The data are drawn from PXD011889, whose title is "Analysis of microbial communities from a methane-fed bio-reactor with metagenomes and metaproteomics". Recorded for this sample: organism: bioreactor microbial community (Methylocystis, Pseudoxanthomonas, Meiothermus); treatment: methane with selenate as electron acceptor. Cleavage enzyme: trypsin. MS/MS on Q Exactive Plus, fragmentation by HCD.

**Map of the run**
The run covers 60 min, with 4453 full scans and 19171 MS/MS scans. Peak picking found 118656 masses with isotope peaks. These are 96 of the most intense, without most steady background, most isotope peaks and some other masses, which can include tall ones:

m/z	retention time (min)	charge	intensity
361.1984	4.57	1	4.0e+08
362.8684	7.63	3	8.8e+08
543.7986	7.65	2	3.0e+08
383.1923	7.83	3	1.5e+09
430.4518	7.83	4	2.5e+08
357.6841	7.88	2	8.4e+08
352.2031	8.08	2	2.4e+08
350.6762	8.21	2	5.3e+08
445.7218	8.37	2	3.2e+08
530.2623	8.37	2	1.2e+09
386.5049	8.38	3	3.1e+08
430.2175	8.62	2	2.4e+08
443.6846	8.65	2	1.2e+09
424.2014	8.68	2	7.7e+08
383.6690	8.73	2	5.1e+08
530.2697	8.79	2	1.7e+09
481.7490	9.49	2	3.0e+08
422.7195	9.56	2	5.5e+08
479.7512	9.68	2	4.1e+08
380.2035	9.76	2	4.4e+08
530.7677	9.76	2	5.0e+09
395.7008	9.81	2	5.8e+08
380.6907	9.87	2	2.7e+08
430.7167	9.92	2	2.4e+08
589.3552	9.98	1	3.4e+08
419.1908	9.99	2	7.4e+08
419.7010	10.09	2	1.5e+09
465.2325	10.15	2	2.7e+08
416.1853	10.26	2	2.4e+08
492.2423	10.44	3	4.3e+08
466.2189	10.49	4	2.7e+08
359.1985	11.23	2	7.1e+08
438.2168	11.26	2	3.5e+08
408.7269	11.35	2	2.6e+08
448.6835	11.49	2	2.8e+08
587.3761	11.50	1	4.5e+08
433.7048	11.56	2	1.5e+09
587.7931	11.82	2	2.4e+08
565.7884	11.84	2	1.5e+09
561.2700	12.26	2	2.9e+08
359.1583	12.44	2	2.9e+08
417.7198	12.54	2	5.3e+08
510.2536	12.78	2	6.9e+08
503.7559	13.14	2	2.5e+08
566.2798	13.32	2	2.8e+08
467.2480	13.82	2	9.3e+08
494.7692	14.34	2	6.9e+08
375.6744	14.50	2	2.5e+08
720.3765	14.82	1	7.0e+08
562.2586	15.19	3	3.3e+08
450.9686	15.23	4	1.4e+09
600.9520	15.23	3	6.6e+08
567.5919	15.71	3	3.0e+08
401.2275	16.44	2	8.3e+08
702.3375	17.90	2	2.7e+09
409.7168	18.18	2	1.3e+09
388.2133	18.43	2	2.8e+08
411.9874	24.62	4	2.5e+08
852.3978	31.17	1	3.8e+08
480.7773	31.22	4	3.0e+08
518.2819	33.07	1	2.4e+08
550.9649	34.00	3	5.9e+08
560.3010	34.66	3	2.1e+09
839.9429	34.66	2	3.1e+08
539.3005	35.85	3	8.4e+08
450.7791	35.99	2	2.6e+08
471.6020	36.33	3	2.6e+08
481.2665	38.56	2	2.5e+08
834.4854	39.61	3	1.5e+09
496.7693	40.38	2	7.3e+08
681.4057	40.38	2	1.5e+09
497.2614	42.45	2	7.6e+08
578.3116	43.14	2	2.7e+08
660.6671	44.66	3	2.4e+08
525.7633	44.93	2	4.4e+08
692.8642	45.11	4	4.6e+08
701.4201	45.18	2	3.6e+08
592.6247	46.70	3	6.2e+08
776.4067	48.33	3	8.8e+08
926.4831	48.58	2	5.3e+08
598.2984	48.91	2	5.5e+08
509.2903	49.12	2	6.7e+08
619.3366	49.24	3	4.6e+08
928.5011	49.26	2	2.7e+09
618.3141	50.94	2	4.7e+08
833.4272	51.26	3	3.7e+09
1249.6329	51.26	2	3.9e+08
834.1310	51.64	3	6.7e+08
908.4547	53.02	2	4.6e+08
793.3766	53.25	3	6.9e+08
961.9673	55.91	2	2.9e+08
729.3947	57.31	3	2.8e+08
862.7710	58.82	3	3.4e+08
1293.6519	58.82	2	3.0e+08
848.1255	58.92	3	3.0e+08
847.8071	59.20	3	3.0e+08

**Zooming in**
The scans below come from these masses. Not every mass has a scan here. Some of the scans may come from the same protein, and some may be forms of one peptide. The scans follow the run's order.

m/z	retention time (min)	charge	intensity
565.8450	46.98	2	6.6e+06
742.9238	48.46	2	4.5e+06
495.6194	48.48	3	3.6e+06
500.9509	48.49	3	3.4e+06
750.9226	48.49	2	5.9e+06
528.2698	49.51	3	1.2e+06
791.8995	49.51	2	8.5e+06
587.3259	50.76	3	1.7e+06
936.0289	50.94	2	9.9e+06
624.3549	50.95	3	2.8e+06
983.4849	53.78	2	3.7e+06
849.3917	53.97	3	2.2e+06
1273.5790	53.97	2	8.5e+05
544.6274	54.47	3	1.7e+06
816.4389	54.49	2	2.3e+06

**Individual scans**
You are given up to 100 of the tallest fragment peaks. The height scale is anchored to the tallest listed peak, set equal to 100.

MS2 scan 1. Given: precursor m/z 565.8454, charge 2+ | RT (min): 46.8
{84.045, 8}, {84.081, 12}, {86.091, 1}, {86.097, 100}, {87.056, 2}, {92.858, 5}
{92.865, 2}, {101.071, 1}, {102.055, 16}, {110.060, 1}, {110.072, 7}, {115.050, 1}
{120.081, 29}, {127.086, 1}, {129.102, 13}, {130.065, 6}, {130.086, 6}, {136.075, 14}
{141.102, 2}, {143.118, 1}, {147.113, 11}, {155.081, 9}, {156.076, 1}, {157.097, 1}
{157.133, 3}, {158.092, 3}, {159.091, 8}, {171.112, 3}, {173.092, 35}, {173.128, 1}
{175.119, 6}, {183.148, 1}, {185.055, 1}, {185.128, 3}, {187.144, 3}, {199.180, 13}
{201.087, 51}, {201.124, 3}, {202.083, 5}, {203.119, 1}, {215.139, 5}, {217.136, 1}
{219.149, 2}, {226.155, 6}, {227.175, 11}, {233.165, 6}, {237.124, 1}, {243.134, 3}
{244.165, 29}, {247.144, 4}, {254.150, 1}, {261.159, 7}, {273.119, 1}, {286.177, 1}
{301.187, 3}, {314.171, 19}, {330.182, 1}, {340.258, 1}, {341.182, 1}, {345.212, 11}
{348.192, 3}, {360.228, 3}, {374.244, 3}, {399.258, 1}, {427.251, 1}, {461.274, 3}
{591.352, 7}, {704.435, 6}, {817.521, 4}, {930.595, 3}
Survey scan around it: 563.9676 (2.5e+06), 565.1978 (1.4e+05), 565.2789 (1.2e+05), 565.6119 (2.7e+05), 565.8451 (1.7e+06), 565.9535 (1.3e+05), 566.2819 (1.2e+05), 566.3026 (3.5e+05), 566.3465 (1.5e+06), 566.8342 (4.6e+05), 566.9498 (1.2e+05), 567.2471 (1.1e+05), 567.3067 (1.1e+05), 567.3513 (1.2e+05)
Peptide: AELLIFVTPK
Match confidence: 99%
Peak identities: immonium L/I 86.097, b2+ 201.087, a2+ 173.092, immonium F 120.081, y2+ 244.165, b3+ 314.171, immonium E 102.055, int LL-CO 199.180, y1-H2O+ 129.102, immonium K-NH3 84.081, y3+ 345.212, y1+ 147.113, int LL 227.175, immonium E-H2O 84.045, int IF 261.159, y5+ 591.352, y6+ 704.435, int IF-CO 233.165, y2-H2O+ 226.155, y1-NH3+ 130.086, int EL-CO 215.139, y7+ 817.521, int FV 247.144, int FVT 348.192, int IFV 360.228, int IFVT 461.274, int VT 201.124, int EL 243.134, int LIF 374.244, y8+ 930.595, int FV-CO 219.149, a4+ 399.258, a3+ 286.177, int FVT-H2O 330.182, int VT-CO 173.128, int LLI 340.258, b4+ 427.251

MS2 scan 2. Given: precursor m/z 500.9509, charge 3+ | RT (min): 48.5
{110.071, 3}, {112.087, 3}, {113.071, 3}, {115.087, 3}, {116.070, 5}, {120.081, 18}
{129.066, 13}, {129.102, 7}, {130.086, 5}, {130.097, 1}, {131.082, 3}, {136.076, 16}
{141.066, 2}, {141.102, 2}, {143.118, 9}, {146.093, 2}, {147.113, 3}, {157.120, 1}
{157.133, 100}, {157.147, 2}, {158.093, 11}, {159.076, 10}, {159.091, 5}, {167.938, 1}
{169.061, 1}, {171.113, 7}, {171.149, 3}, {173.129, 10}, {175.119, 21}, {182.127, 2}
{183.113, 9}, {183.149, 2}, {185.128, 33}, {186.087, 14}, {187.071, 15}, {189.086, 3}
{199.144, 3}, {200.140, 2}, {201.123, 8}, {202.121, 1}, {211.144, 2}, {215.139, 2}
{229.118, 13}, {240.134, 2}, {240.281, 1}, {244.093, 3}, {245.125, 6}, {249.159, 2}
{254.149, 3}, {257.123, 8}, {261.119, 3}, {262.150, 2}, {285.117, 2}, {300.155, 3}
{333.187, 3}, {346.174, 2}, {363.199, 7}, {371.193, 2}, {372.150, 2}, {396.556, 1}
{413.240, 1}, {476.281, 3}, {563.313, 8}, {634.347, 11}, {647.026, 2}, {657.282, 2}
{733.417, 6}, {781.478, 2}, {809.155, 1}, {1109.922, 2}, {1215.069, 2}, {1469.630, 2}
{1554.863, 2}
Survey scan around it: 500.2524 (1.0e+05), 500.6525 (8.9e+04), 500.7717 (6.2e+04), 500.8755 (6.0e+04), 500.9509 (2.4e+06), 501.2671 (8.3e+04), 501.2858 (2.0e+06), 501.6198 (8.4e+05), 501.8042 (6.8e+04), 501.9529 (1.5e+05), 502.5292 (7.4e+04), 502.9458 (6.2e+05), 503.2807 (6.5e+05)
Peptide: AIIDAGQVVASLTSR
Match confidence: 99%
Peak identities: a2+ 157.133, b2+ 185.128, y1+ 175.119, int DA 187.071, int GQ 186.087, int AG 129.066, int ID 229.118, y1-NH3+ 158.093, y6+ 634.347, int SL-CO 173.129, int AS 159.076, int VA-CO 143.118, int SL-H2O 183.113, y5+ 563.313, int SL 201.123, int AGQ 257.123, y3+ 363.199, int VA 171.113, y7+ 733.417, y2-NH3+ 245.125, int TS 189.086, immonium R-NH3 112.087, int DAG 244.093, int VV 199.144, int AS-CO 131.082, int VV-CO 171.149, y4+ 476.281, int IDA 300.155, int LT 215.139, y2+ 262.150, int DAGQ 372.150, int AS-H2O 141.066, y3-NH3+ 346.174, b4+ 413.240

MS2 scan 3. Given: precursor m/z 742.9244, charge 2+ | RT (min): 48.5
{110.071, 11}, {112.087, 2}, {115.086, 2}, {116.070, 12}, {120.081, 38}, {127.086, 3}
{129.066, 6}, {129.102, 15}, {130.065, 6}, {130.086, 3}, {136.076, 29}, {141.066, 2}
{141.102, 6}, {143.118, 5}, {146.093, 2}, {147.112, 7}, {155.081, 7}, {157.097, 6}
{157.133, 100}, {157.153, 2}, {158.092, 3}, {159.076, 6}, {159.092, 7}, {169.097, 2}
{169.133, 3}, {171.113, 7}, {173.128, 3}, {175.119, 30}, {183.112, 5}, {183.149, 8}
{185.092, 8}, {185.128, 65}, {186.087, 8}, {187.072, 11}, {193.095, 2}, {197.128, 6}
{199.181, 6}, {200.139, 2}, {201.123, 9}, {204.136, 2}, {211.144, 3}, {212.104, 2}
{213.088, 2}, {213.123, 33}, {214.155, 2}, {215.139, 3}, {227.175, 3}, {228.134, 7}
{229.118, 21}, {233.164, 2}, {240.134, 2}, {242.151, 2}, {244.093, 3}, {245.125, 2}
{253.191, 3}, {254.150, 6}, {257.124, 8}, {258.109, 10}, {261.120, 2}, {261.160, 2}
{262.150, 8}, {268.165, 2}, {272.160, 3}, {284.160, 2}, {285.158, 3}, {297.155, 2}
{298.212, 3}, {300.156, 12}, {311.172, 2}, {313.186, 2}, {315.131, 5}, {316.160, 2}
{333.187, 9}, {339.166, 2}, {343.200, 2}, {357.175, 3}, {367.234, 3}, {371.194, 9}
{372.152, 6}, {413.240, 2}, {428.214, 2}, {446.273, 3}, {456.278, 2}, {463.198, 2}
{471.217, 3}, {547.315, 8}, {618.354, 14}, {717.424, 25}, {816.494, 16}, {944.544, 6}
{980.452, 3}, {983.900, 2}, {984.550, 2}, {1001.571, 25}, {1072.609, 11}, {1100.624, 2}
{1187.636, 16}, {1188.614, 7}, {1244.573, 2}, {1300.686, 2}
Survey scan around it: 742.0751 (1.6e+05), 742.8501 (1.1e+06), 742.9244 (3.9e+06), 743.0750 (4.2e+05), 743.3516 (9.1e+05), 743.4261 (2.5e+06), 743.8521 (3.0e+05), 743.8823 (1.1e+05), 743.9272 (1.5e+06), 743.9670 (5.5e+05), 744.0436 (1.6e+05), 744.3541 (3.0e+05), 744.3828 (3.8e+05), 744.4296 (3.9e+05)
Peptide: AIIDAGQIVASLASR
Match confidence: 95%
Peak identities: a2+ 157.133, b2+ 185.128, y1+ 175.119, y10+ 1001.571, y8+ 816.494, y12+ 1187.636, int IDA 300.156, y11+ 1072.609, y3+ 333.187, int AGQ 257.124, y2+ 262.150, y9+ 944.544, int DAGQ 372.152, int ASL-H2O 254.150, y4+ 446.273, y1-NH3+ 158.092, b3+ 298.212, int ASL 272.160, int IDAG 357.175, int DAG 244.093, immonium R-NH3 112.087, y10-NH3+ 984.550, y7-H2O++ 343.200, y2-NH3+ 245.125, b4+ 413.240, y3-NH3+ 316.160

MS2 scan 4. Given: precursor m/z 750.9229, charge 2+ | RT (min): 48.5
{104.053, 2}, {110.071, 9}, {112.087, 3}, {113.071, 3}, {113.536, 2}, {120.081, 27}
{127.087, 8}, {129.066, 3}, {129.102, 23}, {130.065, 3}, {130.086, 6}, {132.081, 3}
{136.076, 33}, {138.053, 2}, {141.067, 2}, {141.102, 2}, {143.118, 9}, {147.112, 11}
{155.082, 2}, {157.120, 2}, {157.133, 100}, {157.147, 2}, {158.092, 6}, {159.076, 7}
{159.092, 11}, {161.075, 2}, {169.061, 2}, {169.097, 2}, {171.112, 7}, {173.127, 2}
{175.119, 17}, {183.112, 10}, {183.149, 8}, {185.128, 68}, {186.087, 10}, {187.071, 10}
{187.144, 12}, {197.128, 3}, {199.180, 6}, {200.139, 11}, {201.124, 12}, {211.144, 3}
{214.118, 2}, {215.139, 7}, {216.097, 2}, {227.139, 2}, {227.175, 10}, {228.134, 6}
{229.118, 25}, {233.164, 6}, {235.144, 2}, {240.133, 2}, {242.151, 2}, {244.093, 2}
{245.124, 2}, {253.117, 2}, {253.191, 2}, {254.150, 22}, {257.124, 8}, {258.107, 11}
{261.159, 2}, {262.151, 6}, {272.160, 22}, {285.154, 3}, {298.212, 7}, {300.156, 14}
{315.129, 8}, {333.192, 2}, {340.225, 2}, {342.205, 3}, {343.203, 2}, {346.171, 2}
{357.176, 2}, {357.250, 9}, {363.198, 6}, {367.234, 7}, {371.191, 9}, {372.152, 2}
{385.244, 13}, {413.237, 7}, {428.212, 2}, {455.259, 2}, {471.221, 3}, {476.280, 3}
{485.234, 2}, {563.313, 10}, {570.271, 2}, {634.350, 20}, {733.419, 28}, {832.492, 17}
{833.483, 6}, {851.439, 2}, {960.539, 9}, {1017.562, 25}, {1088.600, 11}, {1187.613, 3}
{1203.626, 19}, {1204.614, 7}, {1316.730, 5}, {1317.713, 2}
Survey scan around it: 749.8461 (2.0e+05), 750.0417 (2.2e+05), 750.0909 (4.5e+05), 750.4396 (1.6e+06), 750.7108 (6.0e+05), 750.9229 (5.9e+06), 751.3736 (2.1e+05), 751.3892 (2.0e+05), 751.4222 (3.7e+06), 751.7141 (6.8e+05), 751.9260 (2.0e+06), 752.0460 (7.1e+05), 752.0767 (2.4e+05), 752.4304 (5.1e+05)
The same neutral mass as scan 2, at another charge and at about the same time. Recurring here: scan 2's b4+, y1+, y2+, y3+, y4+, y5+, y6+ and y7+.
Peptide: AIIDAGQVVASLTSR
Match confidence: 99%
Peak identities: a2+ 157.133, b2+ 185.128, y7+ 733.419, int ID 229.118, y10+ 1017.562, int ASL 272.160, int ASL-H2O 254.150, y6+ 634.350, y12+ 1203.626, y8+ 832.492, y1+ 175.119, int IDA 300.156, a4+ 385.244, int LT-CO 187.144, int SL 201.124, y11+ 1088.600, int QV-CO 200.139, int II 227.175, y5+ 563.313, int DA 187.071, int GQ 186.087, int SL-H2O 183.112, int VA-CO 143.118, y9+ 960.539, int AGQ 257.124, int VA 171.112, b3+ 298.212, int AS 159.076, int LT 215.139, b4+ 413.237, int QV 228.134, y3+ 363.198, y1-NH3+ 158.092, y2+ 262.151, int II-CO 199.180, y13+ 1316.730, int LT-H2O 197.128, int AG 129.066, immonium R-NH3 112.087, int GQV 285.154, y4+ 476.280, y2-NH3+ 245.124, int DAGQ 372.152, y3-NH3+ 346.171, int SL-CO 173.127, int IDAG 357.176, int DAG 244.093, int AS-H2O 141.067

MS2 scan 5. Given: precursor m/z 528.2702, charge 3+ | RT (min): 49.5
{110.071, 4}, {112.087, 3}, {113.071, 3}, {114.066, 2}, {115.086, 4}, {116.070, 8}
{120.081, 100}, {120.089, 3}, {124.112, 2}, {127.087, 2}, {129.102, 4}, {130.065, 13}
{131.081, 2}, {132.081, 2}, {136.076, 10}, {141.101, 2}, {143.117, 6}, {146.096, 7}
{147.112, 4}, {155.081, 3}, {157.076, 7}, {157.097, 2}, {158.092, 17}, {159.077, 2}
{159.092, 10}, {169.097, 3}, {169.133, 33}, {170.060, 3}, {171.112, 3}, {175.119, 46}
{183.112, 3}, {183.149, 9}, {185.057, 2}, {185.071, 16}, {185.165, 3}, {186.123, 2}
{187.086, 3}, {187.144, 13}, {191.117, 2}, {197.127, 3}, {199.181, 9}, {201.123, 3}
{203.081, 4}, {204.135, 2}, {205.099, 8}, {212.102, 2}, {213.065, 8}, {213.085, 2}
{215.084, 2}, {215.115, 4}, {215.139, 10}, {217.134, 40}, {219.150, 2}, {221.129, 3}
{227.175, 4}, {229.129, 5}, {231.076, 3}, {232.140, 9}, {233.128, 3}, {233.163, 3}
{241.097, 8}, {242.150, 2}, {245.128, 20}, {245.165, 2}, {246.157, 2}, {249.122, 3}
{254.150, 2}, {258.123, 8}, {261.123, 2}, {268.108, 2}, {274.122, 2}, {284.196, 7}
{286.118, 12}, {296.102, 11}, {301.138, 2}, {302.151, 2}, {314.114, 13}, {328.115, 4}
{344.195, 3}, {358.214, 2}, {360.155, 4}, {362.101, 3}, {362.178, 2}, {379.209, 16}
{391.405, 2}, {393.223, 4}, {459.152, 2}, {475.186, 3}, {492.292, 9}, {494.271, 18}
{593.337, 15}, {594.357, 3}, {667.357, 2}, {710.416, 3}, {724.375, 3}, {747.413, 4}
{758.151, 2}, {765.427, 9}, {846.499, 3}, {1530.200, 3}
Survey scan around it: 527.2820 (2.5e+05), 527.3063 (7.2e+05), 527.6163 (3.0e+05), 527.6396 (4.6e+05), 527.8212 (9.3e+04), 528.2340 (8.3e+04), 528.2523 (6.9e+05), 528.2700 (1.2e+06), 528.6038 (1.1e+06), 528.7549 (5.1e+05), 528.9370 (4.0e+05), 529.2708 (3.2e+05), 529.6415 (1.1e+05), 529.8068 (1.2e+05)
Peptide: IMDDPFVGTITFAR
Match confidence: 99%
Peak identities: immonium F 120.081, y1+ 175.119, a2+ 217.134, b2+ 245.128, y4+ 494.271, y1-NH3+ 158.092, y7+ 765.427, y2-NH3+ 229.129, int DDP 328.115, y3+ 393.223, y7-H2O+ 747.413, b3+ 360.155, int PFV 344.195, b4+ 475.186, int MDD 362.101, y8-H2O+ 846.499, immonium R-NH3 112.087, y2+ 246.157, int MDDP 459.152

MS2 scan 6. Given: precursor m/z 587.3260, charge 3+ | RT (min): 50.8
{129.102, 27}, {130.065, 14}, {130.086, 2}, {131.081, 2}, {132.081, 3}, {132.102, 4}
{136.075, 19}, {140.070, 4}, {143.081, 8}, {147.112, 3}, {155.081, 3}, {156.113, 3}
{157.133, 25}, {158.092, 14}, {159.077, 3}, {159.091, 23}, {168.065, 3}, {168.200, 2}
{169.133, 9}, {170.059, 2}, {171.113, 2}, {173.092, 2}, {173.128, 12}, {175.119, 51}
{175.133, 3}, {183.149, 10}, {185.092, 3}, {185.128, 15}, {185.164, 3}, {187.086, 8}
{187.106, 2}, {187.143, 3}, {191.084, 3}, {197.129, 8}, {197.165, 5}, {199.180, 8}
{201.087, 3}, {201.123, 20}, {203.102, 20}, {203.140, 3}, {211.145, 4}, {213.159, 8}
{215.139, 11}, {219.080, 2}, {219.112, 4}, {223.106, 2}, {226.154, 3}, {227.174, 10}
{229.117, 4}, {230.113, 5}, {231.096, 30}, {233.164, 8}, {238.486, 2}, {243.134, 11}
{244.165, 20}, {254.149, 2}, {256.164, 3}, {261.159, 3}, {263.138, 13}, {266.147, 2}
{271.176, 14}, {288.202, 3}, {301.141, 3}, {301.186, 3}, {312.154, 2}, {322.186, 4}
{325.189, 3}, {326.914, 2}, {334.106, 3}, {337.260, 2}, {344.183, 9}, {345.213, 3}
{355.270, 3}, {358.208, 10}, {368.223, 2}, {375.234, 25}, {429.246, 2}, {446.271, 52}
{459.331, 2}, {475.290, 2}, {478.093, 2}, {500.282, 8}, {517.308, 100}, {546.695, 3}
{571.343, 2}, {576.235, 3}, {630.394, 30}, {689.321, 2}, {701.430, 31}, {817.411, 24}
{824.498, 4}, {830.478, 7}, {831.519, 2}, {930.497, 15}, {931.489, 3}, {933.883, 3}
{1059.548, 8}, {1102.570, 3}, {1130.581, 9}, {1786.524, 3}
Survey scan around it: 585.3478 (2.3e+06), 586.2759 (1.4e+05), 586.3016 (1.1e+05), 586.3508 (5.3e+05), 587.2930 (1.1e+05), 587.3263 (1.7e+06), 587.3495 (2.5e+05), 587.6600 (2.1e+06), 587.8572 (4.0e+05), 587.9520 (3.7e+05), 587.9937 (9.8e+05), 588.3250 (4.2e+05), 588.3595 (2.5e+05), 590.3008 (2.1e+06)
Peptide: KLLESMDLEAIAASLR
Match confidence: 99%
Peak identities: y5+ 517.308, y4+ 446.271, y1+ 175.119, y7+ 701.430, y6+ 630.394, y3+ 375.234, int AI-CO 157.133, b7+ 817.411, int SL 201.123, int AI 185.128, b8+ 930.497, y1-NH3+ 158.092, y2-NH3+ 271.176, int SL-CO 173.128, int LE 243.134, int LE-CO 215.139, int LL 227.174, y3-NH3+ 358.208, b3-H2O++ 169.133, b10+ 1130.581, y5-NH3+ 500.282, int AA 143.081, int LL-CO 199.180, y8+ 830.478, int AAS 230.113, int DL 229.117, int EA 201.087, int AS 159.077, b3+ 355.270, int SM-CO 191.084, int SMD 334.106, y2+ 288.202, int AIA 256.164, y4-NH3+ 429.246, b5+ 571.343, int EA-CO 173.092, int SM 219.080, b3-H2O+ 337.260, int AS-CO 131.081

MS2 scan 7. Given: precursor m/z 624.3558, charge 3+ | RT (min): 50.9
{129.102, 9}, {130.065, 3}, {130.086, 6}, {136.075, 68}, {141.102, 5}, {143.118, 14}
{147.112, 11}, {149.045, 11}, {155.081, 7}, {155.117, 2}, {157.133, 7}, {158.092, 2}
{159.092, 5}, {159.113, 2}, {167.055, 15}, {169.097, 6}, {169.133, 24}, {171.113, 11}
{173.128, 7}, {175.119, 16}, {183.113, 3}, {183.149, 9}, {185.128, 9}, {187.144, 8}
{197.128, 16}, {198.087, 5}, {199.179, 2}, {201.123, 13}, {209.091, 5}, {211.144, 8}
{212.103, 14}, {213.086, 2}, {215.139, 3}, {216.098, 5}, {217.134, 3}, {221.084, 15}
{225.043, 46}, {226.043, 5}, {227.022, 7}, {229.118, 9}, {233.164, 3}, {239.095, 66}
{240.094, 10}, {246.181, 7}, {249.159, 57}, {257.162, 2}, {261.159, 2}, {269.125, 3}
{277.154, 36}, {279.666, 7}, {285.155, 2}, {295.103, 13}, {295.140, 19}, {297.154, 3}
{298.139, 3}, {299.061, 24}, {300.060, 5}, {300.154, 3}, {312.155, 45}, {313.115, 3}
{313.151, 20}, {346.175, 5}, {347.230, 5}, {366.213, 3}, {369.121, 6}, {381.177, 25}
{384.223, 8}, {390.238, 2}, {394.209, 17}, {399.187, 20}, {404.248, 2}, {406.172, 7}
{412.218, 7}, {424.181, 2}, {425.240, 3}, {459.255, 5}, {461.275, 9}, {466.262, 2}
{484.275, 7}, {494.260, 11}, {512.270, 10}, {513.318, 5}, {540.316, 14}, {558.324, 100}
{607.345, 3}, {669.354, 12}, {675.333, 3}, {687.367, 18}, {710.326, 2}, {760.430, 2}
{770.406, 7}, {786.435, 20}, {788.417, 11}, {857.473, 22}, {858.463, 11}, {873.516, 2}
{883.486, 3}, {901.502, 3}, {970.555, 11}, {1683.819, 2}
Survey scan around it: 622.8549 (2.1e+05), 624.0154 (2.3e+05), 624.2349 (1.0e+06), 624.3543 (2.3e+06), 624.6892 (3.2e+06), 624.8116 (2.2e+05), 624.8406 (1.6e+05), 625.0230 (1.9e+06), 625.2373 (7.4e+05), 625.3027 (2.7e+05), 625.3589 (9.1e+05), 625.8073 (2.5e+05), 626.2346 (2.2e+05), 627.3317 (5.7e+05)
Peptide: YLLPVDSIIAVEPGGTVK
Match confidence: 99%
Peak identities: y6+ 558.324, immonium Y 136.075, a2+ 249.159, int PVD 312.155, b2+ 277.154, y9+ 857.473, int PVDS 399.187, int PGGT 313.151, y8+ 786.435, y7+ 687.367, int PGG 212.103, y6-H2O+ 540.316, y7-H2O+ 669.354, y1+ 147.112, b7+ 788.417, y10+ 970.555, int PVDSI 512.270, y1-H2O+ 129.102, y5+ 461.275, y2+ 246.181, y6++ 279.666, int PGGTV 412.218, b7-H2O+ 770.406, y1-NH3+ 130.086, y3+ 347.230, int GGT 216.098, int GGT-H2O 198.087, int LPVD 425.240, b8-H2O+ 883.486, int AVE 300.154, b8+ 901.502, b3+ 390.238, y4+ 404.248

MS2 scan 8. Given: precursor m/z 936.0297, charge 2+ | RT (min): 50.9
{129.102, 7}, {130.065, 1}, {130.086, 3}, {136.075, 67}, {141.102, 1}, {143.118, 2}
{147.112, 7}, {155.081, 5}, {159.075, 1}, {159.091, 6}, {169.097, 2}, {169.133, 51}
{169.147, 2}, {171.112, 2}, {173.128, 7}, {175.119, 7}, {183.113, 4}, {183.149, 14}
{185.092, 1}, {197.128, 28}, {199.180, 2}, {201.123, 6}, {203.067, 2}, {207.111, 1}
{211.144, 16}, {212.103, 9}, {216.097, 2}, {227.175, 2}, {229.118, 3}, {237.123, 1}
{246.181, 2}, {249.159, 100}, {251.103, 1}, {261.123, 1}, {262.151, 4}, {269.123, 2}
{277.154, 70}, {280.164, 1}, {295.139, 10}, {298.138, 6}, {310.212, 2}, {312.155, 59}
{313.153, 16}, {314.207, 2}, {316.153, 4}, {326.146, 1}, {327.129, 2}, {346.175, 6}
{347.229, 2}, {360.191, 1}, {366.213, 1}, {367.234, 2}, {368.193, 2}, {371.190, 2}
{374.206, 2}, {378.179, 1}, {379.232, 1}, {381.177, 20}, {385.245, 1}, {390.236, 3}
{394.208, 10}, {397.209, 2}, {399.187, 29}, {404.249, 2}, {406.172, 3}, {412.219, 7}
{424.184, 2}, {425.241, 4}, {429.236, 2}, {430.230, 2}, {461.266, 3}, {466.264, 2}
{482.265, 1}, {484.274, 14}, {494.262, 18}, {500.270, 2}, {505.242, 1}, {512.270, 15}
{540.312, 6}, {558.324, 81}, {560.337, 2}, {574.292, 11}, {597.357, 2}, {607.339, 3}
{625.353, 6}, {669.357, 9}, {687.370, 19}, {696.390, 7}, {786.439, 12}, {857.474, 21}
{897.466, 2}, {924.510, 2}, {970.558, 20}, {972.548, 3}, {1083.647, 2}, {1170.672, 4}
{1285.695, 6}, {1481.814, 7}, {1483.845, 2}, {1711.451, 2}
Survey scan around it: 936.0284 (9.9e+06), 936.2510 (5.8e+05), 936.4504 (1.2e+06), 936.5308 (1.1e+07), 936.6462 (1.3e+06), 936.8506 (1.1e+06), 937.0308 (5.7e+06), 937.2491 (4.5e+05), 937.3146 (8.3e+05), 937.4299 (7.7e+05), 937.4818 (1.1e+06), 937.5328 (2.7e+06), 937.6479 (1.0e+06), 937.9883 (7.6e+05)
Same neutral mass as scan 7, in a different charge state and at about the same time. Shared peaks include scan 7's y3+, y4+, y5+, y6+, y7+, y8+, y9+ and y10+.
Peptide: YLLPVDSIIAVEPGGTVK
Match confidence: 99%
Peak identities: a2+ 249.159, y6+ 558.324, b2+ 277.154, immonium Y 136.075, int PVD 312.155, int PV-CO 169.133, int PVDS 399.187, int PV 197.128, y9+ 857.474, y10+ 970.558, y7+ 687.370, int LP 211.144, int PGGT 313.153, int PVDSI 512.270, int LP-CO 183.149, y8+ 786.439, int PGG 212.103, y7-H2O+ 669.357, y1+ 147.112, y1-H2O+ 129.102, y15+ 1481.814, int SI-CO 173.128, int PGGTV 412.219, y13+ 1285.695, int SI 201.123, y6-H2O+ 540.312, int PVDSII 625.353, int PG 155.081, y12+ 1170.672, int SI-H2O 183.113, int LPVD 425.241, y5+ 461.266, int VE 229.118, b3+ 390.236, y1-NH3+ 130.086, int LPV 310.212, y2+ 246.181, int LL 227.175, y9++ 429.236, int GGT 216.097, y3+ 347.229, int LL-CO 199.180, y11+ 1083.647, int AVEP 397.209, int AV-CO 143.118, int AV 171.112, int SII 314.207, y4+ 404.249, int DS 203.067, int SIIA 385.245, int GT 159.075

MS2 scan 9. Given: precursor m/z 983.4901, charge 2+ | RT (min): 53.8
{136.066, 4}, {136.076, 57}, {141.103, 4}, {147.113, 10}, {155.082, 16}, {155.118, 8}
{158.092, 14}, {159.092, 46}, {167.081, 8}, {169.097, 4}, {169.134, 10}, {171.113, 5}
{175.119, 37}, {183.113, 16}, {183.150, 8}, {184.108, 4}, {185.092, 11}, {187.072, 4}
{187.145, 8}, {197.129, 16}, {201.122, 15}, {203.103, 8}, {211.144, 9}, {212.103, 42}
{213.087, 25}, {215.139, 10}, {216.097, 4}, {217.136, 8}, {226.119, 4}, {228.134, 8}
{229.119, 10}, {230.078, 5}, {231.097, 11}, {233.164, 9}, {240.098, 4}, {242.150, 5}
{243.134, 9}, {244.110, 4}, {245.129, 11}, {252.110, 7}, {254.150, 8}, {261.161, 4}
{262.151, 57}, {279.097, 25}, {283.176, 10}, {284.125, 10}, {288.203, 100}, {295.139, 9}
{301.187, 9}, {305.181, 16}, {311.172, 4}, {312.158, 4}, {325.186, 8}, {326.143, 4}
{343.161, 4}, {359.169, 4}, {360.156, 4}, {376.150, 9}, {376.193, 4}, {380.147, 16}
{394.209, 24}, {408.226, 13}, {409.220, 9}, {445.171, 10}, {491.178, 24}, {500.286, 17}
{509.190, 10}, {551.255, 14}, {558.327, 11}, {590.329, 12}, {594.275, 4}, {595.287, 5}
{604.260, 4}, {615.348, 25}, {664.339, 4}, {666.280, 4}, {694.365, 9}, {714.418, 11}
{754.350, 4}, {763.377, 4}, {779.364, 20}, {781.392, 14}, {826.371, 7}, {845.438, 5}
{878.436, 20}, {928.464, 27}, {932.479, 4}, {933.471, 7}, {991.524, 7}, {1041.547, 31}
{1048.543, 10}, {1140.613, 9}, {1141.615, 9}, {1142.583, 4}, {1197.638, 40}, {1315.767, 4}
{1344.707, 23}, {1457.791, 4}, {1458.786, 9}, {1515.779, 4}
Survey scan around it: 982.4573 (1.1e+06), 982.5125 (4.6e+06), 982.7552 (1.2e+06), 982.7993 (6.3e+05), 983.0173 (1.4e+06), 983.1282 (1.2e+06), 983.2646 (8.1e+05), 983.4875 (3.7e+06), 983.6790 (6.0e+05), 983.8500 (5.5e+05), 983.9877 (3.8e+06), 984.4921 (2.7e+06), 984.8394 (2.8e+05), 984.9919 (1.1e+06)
Peptide: ETYDLFGVIFSGHPDLR
Match confidence: 99%
Peak identities: y2+ 288.203, immonium Y 136.076, y11+ 1197.638, y1+ 175.119, y9+ 1041.547, y8+ 928.464, b2-H2O+ 213.087, b4-H2O+ 491.178, y12+ 1344.707, y4+ 500.286, int TYD 380.147, y7+ 781.392, y1-NH3+ 158.092, b2+ 231.097, b4+ 509.190, y10+ 13C 1141.615, y6+ 694.365, y10+ 1140.613, b3-H2O+ 376.150, a2+ 203.103, y13+ 1457.791, b5-H2O+ 604.260, y12-NH3++ 664.339

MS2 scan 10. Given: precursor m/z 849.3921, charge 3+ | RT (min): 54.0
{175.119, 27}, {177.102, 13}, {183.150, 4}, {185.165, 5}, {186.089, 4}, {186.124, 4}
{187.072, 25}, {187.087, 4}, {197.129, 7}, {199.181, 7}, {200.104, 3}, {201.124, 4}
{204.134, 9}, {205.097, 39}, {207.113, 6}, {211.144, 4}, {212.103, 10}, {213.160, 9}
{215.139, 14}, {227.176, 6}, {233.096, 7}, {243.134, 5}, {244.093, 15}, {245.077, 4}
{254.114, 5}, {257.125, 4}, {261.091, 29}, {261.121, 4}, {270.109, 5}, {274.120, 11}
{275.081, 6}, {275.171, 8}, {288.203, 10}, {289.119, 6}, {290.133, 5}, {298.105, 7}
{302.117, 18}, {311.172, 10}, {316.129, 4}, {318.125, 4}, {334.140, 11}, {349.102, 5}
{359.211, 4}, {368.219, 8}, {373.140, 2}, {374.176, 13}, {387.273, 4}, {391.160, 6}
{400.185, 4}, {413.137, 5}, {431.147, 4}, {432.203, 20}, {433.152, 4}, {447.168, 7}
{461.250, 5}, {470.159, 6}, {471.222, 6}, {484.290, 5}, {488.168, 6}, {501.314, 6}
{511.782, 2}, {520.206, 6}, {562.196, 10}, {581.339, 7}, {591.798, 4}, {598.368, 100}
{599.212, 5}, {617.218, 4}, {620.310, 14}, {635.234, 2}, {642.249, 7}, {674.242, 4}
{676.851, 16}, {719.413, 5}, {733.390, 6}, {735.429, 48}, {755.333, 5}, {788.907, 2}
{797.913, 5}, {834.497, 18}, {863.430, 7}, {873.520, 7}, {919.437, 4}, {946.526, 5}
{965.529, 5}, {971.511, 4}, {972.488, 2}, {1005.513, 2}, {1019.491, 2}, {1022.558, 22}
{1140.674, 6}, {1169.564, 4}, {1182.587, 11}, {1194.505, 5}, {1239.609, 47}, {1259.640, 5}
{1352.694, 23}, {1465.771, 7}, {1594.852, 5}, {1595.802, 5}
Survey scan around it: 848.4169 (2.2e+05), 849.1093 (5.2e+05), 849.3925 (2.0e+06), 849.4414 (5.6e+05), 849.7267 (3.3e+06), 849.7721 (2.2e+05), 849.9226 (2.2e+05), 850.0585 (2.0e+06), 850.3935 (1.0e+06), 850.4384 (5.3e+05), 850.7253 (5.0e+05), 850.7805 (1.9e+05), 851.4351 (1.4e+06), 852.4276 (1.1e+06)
Peptide: FGEGEDWMEILGC[+57.0215]GMVHPNVLR
Match confidence: 99%
Peak identities: y5+ 598.368, y6+ 735.429, y11+ 1239.609, b2+ 205.097, int ME 261.091, y1+ 175.119, int GE 187.072, y12+ 1352.694, y9+ 1022.558, y7+ 834.497, y12++ 676.851, int GEG 244.093, y11++ 620.310, int EI-CO 215.139, a2+ 177.102, int MEI 374.176, b3+ 334.140, y10+ 1182.587, int PN 212.103, int PNV 311.172, y2+ 288.203, int EDWM 562.196, int VL 213.160, y6++ 368.219, int WME 447.168, y15++ 863.430, int IL-CO 199.181, int ME-CO 233.096, y5-NH3+ 581.339, y13+ 1465.771, y4+ 501.314, y13++ 733.390, b5+ 520.206, int IL 227.176, int GC[+57.0215]G 275.081, b4+ 391.160, y14++ 797.913, y4-NH3+ 484.290, int VL-CO 185.165, int EI 243.134, int WM-CO 290.133, y8+ 965.529, int C[+57.0215]GM 349.102, y10++ 591.798, int ED 245.077, b3-H2O+ 316.129, int WM 318.125, int DWM 433.152, y3+ 387.273, b6-H2O+ 617.218, b2-H2O+ 187.087, y9++ 511.782, b6+ 635.234, y14-H2O++ 788.907

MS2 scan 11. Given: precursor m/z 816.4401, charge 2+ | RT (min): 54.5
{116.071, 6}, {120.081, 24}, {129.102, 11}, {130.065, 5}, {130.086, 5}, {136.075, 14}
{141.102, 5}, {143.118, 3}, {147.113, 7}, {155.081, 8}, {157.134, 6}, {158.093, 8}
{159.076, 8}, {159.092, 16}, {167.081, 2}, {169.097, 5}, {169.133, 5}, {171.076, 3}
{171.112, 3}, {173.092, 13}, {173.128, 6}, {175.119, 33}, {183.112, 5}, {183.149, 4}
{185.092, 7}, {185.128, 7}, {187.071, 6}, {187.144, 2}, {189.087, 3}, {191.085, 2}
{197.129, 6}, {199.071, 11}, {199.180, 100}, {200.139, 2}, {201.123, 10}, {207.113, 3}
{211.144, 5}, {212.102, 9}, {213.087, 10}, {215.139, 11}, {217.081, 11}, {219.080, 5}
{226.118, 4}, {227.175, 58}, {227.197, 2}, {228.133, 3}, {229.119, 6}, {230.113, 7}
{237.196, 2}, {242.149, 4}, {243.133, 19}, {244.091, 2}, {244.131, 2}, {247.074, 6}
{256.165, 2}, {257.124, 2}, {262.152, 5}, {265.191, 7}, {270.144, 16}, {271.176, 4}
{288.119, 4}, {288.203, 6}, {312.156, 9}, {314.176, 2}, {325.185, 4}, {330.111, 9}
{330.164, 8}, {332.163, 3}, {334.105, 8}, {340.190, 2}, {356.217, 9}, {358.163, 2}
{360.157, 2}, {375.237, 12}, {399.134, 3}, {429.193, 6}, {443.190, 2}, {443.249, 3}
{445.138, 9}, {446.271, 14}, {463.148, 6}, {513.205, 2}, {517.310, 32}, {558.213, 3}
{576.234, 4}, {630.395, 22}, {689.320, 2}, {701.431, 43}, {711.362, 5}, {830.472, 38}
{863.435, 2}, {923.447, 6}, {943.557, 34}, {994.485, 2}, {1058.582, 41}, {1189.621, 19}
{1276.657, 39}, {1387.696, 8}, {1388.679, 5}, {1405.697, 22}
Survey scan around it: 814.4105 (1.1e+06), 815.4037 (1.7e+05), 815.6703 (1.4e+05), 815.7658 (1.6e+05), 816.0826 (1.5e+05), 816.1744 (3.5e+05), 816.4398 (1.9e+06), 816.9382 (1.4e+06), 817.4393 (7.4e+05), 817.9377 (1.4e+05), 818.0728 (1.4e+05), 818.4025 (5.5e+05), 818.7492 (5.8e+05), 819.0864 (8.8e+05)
Against scan 6, the neutral mass is about 128.09 Da lighter. Recurring here: scan 6's y1+, y2+, y3+, y4+, y5+, y6+, y7+ and y8+. Moved by the same mass: that scan's b3+ to 227.175 (b2+ here), b5+ to 443.249 (b4+ here), b7+ to 689.320 (b6+ here).
Peptide: LLESMDLEAIAASLR
Match confidence: 99%
Peak identities: a2+ 199.180, b2+ 227.175, y7+ 701.431, y10+ 1058.582, y12+ 1276.657, y8+ 830.472, y9+ 943.557, y1+ 175.119, y5+ 517.310, y13+ 1405.697, y6+ 630.395, int LE 243.133, y11+ 1189.621, y4+ 446.271, y3+ 375.237, int ES 217.081, int LE-CO 215.139, int ES-H2O 199.071, int SL 201.123, int LES-H2O 312.156, int AAS-H2O 212.102, b3+ 356.217, int LES 330.164, int SMD 334.105, y1-NH3+ 158.093, int AS 159.076, y13-H2O+ 1387.696, int AI 185.128, int AAS 230.113, int DL 229.119, y2+ 288.203, int ESMD 463.148, int MD 247.074, int AI-CO 157.134, int SL-CO 173.128, int SL-H2O 183.112, y13-NH3+ 1388.679, int SM 219.080, y2-NH3+ 271.176, b4+ 443.249, int ES-CO 189.087, int DLE 358.163, int SM-CO 191.085, int AIA 256.165, b6+ 689.320, int MDL 360.157

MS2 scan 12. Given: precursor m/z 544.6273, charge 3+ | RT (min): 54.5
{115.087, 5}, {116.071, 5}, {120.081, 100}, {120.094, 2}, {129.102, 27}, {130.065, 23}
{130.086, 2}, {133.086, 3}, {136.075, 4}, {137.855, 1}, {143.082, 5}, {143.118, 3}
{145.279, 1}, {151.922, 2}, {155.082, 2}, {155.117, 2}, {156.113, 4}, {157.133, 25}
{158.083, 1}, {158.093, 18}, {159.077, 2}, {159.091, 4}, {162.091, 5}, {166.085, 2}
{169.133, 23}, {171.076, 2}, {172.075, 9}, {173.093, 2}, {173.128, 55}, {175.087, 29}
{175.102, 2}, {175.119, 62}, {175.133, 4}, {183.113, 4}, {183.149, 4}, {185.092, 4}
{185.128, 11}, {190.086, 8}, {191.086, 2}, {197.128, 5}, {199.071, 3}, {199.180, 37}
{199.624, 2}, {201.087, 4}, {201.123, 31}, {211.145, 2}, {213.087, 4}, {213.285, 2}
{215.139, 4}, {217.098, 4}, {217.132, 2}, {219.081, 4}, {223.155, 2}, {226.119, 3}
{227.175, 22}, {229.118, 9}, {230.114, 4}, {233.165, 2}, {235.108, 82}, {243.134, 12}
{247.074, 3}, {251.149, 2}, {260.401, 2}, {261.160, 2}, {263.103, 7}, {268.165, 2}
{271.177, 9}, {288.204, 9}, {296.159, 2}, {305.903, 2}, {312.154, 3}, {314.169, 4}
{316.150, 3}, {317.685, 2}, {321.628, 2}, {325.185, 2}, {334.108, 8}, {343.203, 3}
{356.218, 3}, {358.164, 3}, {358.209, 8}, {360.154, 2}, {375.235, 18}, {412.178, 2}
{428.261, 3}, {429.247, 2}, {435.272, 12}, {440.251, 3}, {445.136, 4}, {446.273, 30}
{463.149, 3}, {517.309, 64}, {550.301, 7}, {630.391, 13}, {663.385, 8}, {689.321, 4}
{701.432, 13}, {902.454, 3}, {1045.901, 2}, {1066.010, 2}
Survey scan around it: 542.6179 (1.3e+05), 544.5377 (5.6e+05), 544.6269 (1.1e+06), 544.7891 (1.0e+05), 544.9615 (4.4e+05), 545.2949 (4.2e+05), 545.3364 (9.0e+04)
Same neutral mass as scan 11, in a different charge state and at about the same time. Recurring here: that scan's b6+, y1+, y2+, y3+, y4+, y5+, y6+ and y7+.
Peptide: LLESMDLEAIAASLR
Match confidence: 99%
Peak identities: y5+ 517.309, y1+ 175.119, a2+ 199.180, y4+ 446.273, b2+ 227.175, y1-NH3+ 158.093, y3+ 375.235, y6+ 630.391, y7+ 701.432, y2+ 288.204, y2-NH3+ 271.177, int SMD 334.108, y3-NH3+ 358.209, int AAS 230.114, b6+ 689.321, int LEA 314.169, b3+ 356.218, y4-H2O+ 428.261, int ESMD 463.149, y4-NH3+ 429.247, int LEA-H2O 296.159

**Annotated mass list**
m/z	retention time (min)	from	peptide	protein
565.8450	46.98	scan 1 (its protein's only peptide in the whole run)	AELLIFVTPK	Type IV pilus secretin PilQ family protein (A0A7G9TCU1) (rests on one peptide)
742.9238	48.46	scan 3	AIIDAGQIVASLASR	a variant or close relative of rpoC
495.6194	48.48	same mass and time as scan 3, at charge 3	AIIDAGQIVASLASR	a variant or close relative of rpoC
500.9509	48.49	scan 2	AIIDAGQVVASLTSR	rpoC
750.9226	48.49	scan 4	AIIDAGQVVASLTSR	rpoC
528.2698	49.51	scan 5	IMDDPFVGTITFAR	fusA
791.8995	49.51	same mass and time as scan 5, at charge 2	IMDDPFVGTITFAR	fusA
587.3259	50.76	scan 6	KLLESMDLEAIAASLR	rpoC
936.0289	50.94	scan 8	YLLPVDSIIAVEPGGTVK	rpoC
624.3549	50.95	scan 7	YLLPVDSIIAVEPGGTVK	rpoC
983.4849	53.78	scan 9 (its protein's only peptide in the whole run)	ETYDLFGVIFSGHPDLR	nuoC (rests on one peptide)
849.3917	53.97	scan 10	FGEGEDWMEILGC[+57.0215]GMVHPNVLR	pheS
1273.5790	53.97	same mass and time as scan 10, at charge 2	FGEGEDWMEILGC[+57.0215]GMVHPNVLR	pheS
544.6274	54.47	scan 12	LLESMDLEAIAASLR	rpoC
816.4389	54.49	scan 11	LLESMDLEAIAASLR	rpoC

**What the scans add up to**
- Scans 2, 3, 4, 6, 7, 8, 11 and 12: 5 peptides of DNA-directed RNA polymerase subunit beta' (rpoC, A0ABX6EFV5, Methylocystis rosea) or of its close relatives.